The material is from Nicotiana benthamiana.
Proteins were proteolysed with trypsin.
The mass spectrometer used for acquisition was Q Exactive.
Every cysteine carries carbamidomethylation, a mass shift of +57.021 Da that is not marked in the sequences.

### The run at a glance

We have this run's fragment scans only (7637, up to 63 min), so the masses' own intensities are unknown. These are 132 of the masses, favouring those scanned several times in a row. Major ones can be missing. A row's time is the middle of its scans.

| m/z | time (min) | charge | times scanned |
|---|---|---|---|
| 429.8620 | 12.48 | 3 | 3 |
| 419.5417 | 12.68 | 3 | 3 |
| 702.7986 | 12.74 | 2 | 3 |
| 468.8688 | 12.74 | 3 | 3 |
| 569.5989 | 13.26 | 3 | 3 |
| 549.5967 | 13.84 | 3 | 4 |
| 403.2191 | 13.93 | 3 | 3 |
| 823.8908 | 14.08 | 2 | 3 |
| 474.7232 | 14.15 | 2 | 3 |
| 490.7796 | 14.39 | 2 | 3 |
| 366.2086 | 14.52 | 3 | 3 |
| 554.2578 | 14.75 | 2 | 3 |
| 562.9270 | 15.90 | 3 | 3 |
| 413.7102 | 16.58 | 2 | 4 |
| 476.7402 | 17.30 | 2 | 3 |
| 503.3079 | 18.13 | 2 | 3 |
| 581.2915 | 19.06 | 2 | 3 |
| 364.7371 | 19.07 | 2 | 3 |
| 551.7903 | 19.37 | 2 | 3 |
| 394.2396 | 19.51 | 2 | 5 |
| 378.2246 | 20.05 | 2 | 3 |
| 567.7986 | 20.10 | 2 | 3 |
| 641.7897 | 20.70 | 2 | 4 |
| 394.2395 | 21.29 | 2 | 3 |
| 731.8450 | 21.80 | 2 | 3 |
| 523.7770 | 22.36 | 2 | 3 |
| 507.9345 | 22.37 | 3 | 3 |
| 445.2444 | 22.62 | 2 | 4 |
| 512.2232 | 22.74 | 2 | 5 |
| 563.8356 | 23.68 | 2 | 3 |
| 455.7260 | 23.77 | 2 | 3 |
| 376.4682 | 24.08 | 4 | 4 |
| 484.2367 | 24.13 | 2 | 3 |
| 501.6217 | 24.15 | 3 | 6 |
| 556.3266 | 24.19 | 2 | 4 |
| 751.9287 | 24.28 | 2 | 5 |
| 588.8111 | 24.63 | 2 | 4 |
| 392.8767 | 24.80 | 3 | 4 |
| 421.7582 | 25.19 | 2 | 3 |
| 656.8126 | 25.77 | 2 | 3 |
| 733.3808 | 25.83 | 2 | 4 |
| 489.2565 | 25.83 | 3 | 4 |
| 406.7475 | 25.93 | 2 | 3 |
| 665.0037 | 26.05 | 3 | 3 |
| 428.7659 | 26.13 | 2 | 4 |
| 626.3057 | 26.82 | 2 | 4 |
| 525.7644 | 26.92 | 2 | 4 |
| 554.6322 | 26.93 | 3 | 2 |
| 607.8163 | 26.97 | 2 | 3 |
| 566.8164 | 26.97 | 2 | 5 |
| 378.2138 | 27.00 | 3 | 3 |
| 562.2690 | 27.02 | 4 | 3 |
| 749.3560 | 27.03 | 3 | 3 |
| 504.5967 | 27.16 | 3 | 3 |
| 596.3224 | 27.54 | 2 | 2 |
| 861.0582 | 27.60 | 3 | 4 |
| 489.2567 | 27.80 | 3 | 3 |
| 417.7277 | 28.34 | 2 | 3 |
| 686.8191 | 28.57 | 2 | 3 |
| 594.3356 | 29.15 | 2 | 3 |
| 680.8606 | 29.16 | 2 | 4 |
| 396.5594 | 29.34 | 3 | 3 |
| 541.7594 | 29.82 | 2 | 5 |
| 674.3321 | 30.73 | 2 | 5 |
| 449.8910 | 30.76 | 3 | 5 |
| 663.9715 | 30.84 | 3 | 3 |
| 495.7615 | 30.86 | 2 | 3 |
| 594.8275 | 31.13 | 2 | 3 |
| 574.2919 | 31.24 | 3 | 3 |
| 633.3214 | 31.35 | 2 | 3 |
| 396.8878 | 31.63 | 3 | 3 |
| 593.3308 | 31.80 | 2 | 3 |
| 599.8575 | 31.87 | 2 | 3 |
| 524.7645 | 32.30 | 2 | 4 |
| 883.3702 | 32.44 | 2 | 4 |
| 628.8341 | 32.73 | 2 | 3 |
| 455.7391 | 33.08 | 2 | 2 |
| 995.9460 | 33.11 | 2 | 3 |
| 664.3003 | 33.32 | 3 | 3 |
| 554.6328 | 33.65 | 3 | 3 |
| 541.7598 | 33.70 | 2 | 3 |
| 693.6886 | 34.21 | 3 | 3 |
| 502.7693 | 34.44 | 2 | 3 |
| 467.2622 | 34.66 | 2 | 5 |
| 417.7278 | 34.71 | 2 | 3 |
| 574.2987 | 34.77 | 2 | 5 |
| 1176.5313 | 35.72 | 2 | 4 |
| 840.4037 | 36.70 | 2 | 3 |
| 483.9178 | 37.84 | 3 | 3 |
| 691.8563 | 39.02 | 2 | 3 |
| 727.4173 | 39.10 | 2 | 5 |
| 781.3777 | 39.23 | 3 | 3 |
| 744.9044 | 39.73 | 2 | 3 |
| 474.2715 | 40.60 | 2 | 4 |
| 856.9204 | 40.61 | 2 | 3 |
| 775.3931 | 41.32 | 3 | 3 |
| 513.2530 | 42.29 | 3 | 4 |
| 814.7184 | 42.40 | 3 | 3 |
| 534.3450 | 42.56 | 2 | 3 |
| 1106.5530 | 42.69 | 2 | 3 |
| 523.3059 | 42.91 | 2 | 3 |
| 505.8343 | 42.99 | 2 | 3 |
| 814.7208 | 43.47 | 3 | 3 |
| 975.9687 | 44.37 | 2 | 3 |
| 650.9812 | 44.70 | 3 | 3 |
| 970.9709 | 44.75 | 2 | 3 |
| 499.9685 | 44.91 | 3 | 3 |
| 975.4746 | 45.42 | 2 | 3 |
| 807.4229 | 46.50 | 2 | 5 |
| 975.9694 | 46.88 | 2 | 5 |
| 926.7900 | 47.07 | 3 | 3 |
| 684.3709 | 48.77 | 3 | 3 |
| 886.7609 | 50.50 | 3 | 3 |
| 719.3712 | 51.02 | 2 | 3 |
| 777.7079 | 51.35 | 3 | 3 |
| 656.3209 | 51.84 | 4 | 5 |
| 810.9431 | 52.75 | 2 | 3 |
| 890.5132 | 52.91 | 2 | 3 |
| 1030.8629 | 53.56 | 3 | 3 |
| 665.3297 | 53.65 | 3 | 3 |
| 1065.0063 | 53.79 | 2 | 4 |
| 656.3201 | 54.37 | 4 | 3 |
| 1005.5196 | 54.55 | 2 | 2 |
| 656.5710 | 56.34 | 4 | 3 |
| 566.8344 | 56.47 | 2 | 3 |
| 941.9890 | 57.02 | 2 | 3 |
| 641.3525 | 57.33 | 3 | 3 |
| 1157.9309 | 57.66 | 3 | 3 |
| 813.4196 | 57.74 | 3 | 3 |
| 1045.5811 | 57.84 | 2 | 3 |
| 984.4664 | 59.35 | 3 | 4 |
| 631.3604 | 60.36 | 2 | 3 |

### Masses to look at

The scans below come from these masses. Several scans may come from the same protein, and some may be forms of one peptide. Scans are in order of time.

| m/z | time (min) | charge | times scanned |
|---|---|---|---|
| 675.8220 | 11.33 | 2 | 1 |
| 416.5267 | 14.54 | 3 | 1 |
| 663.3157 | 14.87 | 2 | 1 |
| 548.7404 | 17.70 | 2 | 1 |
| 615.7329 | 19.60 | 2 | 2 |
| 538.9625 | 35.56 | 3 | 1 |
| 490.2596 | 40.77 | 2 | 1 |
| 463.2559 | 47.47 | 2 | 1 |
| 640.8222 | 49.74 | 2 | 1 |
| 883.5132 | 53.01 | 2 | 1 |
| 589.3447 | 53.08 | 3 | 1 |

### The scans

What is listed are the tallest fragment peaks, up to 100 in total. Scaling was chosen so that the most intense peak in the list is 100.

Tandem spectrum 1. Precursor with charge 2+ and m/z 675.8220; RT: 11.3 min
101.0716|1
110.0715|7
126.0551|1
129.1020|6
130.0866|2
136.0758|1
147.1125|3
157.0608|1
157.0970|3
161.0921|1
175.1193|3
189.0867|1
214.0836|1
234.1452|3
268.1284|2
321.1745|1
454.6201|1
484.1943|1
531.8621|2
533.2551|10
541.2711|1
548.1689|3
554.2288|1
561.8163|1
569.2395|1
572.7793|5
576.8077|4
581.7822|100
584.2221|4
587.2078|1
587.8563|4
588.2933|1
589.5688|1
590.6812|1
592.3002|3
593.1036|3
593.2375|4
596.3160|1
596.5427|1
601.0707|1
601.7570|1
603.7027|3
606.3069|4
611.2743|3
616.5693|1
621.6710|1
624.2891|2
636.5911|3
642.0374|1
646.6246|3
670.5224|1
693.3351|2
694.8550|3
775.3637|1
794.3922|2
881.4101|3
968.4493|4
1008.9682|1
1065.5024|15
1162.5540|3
Fragment annotation: 147.1125 y1; 234.1452 y2; 321.1745 y3; 606.3069 y6; 693.3351 y7; 794.3922 y8; 881.4101 y9; 968.4493 y10; 1065.5024 y11; 533.2551 y11(2+); 1162.5540 y12; 581.7822 y12(2+); 189.0867 b2; 129.1020 y1-18; 130.0866 y1-17; 588.2933 y6-18; 572.7793 y12-18(2+); 268.1284 b3-18; 161.0921 a2
Assignment: TSPPSSTSPTSSSK
Estimated probability: 99%

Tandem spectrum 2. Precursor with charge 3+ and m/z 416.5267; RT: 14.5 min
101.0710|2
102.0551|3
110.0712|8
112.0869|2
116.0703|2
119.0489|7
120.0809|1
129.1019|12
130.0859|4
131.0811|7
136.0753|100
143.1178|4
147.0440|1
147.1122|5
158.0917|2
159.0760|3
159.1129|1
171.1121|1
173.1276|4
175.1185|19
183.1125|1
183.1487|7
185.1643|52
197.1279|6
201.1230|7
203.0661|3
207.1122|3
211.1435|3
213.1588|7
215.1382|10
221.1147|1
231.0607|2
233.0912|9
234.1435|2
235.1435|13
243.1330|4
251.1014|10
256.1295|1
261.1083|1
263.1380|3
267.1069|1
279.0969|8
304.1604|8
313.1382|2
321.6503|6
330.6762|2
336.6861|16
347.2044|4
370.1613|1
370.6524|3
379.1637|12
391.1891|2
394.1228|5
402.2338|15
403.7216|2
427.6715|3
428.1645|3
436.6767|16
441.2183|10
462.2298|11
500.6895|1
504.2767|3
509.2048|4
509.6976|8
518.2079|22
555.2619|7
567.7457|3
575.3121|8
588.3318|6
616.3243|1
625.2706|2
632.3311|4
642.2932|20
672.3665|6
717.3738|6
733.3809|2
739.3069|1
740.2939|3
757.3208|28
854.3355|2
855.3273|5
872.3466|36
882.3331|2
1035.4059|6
Fragment annotation: 175.1185 y1; 304.1604 y2; 441.2183 y3; 221.1147 y3(2+); 555.2619 y4; 642.2932 y5; 321.6503 y5(2+); 757.3208 y6; 379.1637 y6(2+); 872.3466 y7; 436.6767 y7(2+); 1035.4059 y8; 518.2079 y8(2+); 567.7457 y9(2+); 213.1588 b2; 158.0917 y1-17; 625.2706 y5-17; 313.1382 y5-17(2+); 739.3069 y6-18; 740.2939 y6-17; 370.1613 y6-18(2+); 370.6524 y6-17(2+); 854.3355 y7-18; 855.3273 y7-17; 427.6715 y7-18(2+); 428.1645 y7-17(2+); 509.2048 y8-18(2+); 509.6976 y8-17(2+); 185.1643 a2; 203.0661 int DS; 231.0607 int DD; 235.1435 int VY-28; 251.1014 int YD-28; 263.1380 int VY; 267.1069 int HE; 279.0969 int YD; 394.1228 int YDD; 102.0551 imm E; 110.0712 imm H; 112.0869 imm R-17; 136.0753 imm Y
Assignment: IVYDDSNHER
Estimated probability: 99%

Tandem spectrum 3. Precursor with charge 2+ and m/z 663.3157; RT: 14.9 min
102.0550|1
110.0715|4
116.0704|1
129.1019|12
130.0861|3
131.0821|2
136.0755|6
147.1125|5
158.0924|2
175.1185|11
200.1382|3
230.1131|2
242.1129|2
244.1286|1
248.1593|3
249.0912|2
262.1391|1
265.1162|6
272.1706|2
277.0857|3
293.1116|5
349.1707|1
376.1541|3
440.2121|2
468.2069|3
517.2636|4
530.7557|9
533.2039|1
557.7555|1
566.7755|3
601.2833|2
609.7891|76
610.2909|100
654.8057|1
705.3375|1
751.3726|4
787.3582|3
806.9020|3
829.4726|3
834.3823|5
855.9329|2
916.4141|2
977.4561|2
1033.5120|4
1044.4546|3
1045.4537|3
Fragment annotation: 147.1125 y1; 262.1391 y2; 349.1707 y3; 705.3375 y6; 834.3823 y7; 1033.5120 y9; 517.2636 y9(2+); 293.1116 b2; 977.4561 b8; 129.1019 y1-18; 130.0861 y1-17; 244.1286 y2-18; 265.1162 a2; 654.8057 parent-17(2+); 102.0550 imm E; 136.0755 imm Y
Assignment: YEAKEENLSDK
Estimated probability: 90%

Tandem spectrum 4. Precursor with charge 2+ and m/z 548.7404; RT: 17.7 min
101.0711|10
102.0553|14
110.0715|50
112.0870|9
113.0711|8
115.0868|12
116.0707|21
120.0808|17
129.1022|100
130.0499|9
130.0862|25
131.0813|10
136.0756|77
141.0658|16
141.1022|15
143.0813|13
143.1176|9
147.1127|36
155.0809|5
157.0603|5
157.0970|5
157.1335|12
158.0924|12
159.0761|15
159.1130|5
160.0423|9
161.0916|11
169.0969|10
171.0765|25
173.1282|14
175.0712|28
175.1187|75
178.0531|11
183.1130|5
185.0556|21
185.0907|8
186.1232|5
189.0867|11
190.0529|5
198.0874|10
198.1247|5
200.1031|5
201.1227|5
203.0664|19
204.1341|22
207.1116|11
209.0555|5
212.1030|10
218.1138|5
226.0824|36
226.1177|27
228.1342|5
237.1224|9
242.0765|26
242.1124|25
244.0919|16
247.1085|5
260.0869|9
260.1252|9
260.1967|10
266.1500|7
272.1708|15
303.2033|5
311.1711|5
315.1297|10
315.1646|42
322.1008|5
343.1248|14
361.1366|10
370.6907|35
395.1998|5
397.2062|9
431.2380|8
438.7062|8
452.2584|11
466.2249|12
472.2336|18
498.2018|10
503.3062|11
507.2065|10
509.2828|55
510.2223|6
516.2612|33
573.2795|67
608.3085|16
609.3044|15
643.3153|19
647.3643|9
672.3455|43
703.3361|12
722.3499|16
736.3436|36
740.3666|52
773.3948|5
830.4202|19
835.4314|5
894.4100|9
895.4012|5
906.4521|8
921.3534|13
Fragment annotation: 175.1187 y1; 272.1708 y2; 516.2612 y4; 573.2795 y5; 736.3436 y6; 894.4100 y8; 203.0664 b2; 260.0869 b3; 361.1366 b4; 158.0924 y1-17; 452.2584 y4-64; 509.2828 y5-64; 672.3455 y6-64; 773.3948 y7-64; 830.4202 y8-64; 438.7062 y8-18(2+); 185.0556 b2-18; 242.0765 b3-18; 343.1248 b4-18; 175.0712 a2; 112.0870 imm R-17; 136.0756 imm Y
Assignment: DSGTYGPM(ox)PR
Estimated probability: 99%

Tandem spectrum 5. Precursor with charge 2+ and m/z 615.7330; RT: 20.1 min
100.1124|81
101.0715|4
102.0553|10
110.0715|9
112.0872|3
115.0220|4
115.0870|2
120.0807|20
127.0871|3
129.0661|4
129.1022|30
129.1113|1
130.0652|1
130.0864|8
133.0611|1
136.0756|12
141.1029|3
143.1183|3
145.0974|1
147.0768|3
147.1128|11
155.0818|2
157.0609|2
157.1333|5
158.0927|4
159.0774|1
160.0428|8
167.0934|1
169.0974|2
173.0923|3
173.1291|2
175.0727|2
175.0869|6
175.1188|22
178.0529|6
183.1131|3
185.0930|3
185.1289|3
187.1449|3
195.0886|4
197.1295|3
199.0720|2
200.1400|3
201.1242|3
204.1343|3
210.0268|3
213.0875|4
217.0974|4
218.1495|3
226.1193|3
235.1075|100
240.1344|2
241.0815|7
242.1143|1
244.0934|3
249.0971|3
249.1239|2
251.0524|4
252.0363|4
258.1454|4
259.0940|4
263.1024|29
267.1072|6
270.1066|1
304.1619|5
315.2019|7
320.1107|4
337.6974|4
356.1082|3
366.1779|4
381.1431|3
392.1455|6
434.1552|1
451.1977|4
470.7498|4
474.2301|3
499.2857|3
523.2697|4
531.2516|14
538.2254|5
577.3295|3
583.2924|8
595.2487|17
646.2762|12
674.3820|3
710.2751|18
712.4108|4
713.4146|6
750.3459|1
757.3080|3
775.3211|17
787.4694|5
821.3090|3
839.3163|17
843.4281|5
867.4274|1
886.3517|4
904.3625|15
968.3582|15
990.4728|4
Fragment annotation: none made
Assignment: not identified

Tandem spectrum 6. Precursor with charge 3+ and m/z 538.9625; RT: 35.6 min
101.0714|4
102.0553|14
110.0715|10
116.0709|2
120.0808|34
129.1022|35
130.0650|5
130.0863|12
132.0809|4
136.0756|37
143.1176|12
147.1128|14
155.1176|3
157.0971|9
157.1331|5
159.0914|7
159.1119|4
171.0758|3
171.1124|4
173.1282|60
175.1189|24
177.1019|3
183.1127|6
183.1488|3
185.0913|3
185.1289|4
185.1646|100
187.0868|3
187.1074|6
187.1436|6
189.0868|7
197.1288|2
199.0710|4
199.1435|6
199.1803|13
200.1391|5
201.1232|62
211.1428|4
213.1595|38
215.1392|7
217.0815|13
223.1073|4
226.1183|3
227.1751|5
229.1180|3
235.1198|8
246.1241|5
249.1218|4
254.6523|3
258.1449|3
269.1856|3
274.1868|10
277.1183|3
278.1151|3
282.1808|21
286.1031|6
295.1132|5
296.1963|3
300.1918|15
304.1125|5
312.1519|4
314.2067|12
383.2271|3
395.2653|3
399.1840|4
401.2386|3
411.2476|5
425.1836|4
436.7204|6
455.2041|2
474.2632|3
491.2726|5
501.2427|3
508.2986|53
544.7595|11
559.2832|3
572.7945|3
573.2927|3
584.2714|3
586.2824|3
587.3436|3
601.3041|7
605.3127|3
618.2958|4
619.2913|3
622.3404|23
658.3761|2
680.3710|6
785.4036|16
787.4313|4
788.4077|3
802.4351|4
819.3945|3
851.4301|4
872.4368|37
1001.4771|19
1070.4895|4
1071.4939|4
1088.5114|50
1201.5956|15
Fragment annotation: none made
Assignment: no peptide assigned

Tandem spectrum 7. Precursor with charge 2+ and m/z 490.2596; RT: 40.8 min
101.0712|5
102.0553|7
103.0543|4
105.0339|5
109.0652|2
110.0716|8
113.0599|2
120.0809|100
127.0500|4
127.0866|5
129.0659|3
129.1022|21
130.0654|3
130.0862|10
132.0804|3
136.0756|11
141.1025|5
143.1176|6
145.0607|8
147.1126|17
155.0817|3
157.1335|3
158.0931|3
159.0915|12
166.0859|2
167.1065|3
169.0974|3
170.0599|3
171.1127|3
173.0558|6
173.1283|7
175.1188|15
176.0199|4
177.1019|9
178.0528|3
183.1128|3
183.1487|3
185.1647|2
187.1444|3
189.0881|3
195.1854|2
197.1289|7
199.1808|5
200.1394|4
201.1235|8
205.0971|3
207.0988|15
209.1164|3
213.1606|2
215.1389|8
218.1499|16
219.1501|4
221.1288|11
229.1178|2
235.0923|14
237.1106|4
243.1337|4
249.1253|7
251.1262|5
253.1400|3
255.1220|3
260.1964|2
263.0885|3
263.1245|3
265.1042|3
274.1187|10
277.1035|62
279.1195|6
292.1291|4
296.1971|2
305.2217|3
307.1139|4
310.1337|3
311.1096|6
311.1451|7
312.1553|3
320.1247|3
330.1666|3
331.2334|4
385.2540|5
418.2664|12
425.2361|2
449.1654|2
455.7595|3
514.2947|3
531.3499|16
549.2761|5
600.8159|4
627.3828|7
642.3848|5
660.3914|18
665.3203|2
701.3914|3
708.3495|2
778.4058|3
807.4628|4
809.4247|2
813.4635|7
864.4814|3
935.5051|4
Fragment annotation: 147.1126 y1; 218.1499 y2; 331.2334 y3; 418.2664 y4; 531.3499 y5; 660.3914 y6; 807.4628 y7; 864.4814 y8; 173.0558 b2; 320.1247 b3; 449.1654 b4; 129.1022 y1-18; 130.0862 y1-17; 200.1394 y2-18; 201.1235 y2-17; 642.3848 y6-18; 145.0607 a2; 292.1291 a3; 312.1553 int EIS-18; 330.1666 int EIS; 102.0553 imm E; 120.0809 imm F
Assignment: DGFEISIAK
Estimated probability: 99%

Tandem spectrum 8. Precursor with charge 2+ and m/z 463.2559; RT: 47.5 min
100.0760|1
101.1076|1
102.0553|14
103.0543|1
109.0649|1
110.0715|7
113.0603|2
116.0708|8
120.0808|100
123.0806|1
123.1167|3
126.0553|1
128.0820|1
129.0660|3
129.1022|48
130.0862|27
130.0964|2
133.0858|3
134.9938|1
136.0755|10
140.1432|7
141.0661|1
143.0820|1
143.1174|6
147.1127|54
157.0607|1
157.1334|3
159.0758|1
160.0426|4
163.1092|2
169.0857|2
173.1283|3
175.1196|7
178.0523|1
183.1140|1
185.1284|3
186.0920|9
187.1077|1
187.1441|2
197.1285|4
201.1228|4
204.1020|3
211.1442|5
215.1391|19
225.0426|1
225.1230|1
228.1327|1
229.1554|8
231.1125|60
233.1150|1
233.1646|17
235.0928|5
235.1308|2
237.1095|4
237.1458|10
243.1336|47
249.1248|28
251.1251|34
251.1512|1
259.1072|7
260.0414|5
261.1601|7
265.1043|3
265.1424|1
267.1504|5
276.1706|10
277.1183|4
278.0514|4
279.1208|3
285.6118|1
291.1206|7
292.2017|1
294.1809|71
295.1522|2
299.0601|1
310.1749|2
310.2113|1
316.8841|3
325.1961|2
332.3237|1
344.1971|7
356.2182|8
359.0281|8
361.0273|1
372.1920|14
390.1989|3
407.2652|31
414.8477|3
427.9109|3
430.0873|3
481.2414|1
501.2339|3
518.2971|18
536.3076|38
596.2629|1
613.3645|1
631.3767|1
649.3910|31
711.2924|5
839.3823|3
Fragment annotation: 147.1127 y1; 294.1809 y2; 407.2652 y3; 536.3076 y4; 649.3910 y5; 325.1961 y5(2+); 277.1183 b2; 390.1989 b3; 129.1022 y1-18; 130.0862 y1-17; 276.1706 y2-18; 518.2971 y4-18; 631.3767 y5-18; 259.1072 b2-18; 372.1920 b3-18; 501.2339 b4-18; 102.0553 a1; 249.1248 a2; 215.1391 int IE-28; 225.1230 int IE-18; 233.1646 int FI-28; 243.1336 int IE; 261.1601 int FI; 356.2182 int IEI; 101.1076 imm K; 120.0808 imm F
Assignment: EFIEIFK
Estimated probability: 98%

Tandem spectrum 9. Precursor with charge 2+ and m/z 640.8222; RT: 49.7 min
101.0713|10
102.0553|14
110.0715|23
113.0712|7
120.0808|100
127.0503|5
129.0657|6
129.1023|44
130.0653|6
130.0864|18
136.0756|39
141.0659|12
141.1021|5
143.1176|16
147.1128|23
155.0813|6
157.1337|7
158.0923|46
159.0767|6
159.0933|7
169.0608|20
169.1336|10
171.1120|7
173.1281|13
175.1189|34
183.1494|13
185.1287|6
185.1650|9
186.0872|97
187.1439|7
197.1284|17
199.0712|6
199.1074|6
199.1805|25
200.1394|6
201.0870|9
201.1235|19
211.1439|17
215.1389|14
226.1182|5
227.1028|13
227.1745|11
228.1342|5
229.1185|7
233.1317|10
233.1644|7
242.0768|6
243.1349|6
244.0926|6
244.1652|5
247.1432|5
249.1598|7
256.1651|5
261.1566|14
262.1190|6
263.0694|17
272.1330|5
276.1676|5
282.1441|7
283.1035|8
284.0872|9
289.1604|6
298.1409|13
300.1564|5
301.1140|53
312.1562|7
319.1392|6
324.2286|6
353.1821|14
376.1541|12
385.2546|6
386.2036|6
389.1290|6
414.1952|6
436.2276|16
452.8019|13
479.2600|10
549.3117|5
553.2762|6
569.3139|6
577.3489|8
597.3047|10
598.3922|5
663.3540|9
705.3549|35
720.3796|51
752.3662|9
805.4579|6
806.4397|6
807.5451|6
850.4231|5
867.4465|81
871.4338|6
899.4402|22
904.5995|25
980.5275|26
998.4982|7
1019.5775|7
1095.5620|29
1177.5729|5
Fragment annotation: 175.1189 y1; 289.1604 y2; 436.2276 y3; 549.3117 y4; 663.3540 y5; 720.3796 y6; 867.4465 y7; 980.5275 y8; 1095.5620 y9; 186.0872 b2; 301.1140 b3; 414.1952 b4; 272.1330 y2-17; 850.4231 y7-17; 169.0608 b2-17; 283.1035 b3-18; 284.0872 b3-17; 158.0923 a2; 386.2036 a4; 200.1394 int NI-28; 201.1235 int DI-28; 228.1342 int NI; 229.1185 int DI; 233.1644 int IF-28; 261.1566 int IF; 262.1190 int FN; 300.1564 int ADI; 319.1392 int FGN; 120.0808 imm F
Assignment: NADIFGNIFNR
Estimated probability: 99%

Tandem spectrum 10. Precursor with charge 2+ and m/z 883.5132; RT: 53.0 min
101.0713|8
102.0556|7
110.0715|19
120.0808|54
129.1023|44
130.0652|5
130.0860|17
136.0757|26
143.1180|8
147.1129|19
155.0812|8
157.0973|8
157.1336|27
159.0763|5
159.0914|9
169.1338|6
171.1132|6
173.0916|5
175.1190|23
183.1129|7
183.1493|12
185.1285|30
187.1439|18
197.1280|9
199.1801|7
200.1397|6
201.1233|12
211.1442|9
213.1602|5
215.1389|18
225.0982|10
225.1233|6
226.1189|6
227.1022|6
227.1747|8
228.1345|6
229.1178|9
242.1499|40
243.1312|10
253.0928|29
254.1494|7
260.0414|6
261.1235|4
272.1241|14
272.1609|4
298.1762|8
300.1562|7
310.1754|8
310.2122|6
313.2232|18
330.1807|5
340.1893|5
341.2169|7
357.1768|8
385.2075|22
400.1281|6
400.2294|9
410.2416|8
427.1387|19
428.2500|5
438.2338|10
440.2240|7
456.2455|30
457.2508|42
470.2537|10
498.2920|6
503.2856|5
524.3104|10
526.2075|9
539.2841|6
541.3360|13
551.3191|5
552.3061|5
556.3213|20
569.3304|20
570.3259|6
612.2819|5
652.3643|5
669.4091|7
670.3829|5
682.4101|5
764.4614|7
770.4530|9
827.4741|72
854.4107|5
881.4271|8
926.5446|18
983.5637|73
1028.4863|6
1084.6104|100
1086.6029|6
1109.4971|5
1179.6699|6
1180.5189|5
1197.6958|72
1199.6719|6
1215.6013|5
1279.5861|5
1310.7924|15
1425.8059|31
Fragment annotation: 175.1190 y1; 400.2294 y3; 457.2508 y4; 556.3213 y5; 669.4091 y6; 770.4530 y7; 827.4741 y8; 926.5446 y9; 983.5637 y10; 1084.6104 y11; 1197.6958 y12; 1425.8059 y14; 185.1285 b2; 242.1499 b3; 341.2169 b4; 456.2455 b5; 569.3304 b6; 682.4101 b7; 440.2240 y4-17; 438.2338 b5-18; 551.3191 b6-18; 157.1336 a2; 313.2232 a4; 428.2500 a5; 541.3360 a6; 129.1023 int GV-28; 143.1180 int LG-28; 155.0812 int GP; 157.0973 int GV; 159.0763 int TG; 171.1132 int LG; 187.1439 int LT-28; 197.1280 int LT-18; 199.1801 int IL-28; 201.1233 int DI-28; 213.1602 int IV; 215.1389 int LT; 226.1189 int PQ; 227.1747 int IL; 229.1178 int DI; 254.1494 int VGP; 272.1241 int GVD; 272.1609 int LTG; 385.2075 int LGVD; 101.0713 imm Q
Assignment: ALGVDILTGVGTIVGPQR
Estimated probability: 99%

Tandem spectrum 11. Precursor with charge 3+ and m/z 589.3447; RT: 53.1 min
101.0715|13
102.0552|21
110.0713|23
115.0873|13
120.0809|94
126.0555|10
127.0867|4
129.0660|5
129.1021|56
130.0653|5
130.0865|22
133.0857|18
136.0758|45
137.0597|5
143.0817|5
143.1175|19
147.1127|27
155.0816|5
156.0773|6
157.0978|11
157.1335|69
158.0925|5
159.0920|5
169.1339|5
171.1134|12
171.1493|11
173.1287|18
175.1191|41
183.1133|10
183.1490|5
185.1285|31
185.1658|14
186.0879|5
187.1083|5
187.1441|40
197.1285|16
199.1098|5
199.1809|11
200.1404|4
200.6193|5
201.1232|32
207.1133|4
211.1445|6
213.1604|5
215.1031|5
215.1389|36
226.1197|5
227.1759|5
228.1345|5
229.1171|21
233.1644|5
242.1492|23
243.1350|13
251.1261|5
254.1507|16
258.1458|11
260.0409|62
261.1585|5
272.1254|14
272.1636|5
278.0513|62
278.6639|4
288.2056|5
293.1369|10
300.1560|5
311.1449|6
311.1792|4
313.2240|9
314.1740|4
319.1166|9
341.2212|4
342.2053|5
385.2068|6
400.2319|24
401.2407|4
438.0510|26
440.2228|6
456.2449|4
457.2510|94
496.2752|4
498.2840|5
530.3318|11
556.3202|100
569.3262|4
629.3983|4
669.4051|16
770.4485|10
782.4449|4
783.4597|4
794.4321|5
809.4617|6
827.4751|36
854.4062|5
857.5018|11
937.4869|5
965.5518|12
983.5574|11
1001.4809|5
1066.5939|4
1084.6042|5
The same neutral mass as scan 10, in a different charge state and at about the same time. Shared peaks include that scan's y3, y4, y5, y6, y7, y8, y10 and y11.
Fragment annotation: 175.1191 y1; 400.2319 y3; 200.6193 y3(2+); 457.2510 y4; 556.3202 y5; 278.6639 y5(2+); 669.4051 y6; 770.4485 y7; 827.4751 y8; 983.5574 y10; 1084.6042 y11; 185.1285 b2; 242.1492 b3; 341.2212 b4; 456.2449 b5; 569.3262 b6; 783.4597 b8; 158.0925 y1-17; 440.2228 y4-17; 809.4617 y8-18; 965.5518 y10-18; 1066.5939 y11-18; 782.4449 y16-18(2+); 157.1335 a2; 313.2240 a4; 254.1507 int VGP; 258.1458 int TGV; 272.1254 int GVD; 342.2053 int DIL; 385.2068 int LGVD; 101.0715 imm Q
Assignment: ALGVDILTGVGTIVGPQR
Estimated probability: 99%

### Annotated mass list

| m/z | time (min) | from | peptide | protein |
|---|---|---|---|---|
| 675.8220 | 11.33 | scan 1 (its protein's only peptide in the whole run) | TSPPSSTSPTSSSK | Uncharacterized protein At2g37660, chloroplastic (A0A1U7W6M6) (rests on one peptide) |
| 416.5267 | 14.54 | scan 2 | IVYDDSNHER | Cytochrome b-c1 complex subunit Rieske-3, mitochondrial (P51133) |
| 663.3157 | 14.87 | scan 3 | YEAKEENLSDK | glutathione transferase (A0A1U7WP67) |
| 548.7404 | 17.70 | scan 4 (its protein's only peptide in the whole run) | DSGTYGPM(ox)PR | prolycopene isomerase (A0A1U7XZ18) (rests on one peptide) |
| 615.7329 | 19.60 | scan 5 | unlabelled | - |
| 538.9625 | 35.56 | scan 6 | unlabelled | - |
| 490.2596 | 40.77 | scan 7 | DGFEISIAK | dihydrolipoyl dehydrogenase (A0A1S4AZJ1) |
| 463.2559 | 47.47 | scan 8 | EFIEIFK | glutathione transferase (A0A1U7WP67) |
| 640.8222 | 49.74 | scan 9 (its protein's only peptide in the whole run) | NADIFGNIFNR | Chaperone protein dnaJ 1, mitochondrial (A0A1U7VLD5) (rests on one peptide) |
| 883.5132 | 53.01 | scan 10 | ALGVDILTGVGTIVGPQR | dihydrolipoyl dehydrogenase (A0A1S4AZJ1) |
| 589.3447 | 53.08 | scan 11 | ALGVDILTGVGTIVGPQR | dihydrolipoyl dehydrogenase (A0A1S4AZJ1) |

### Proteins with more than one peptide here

- Scans 3 and 8: 2 peptides of glutathione transferase (LOC104225861, A0A1U7WP67, Nicotiana sylvestris). These scans cover residues 31-41 and 128-134 of its 220 residues.
- Scans 7, 10 and 11: 2 peptides of dihydrolipoyl dehydrogenase (LOC107802918, A0A1S4AZJ1, Nicotiana tabacum). These scans cover residues 188-205 and 467-475 of its 572 residues.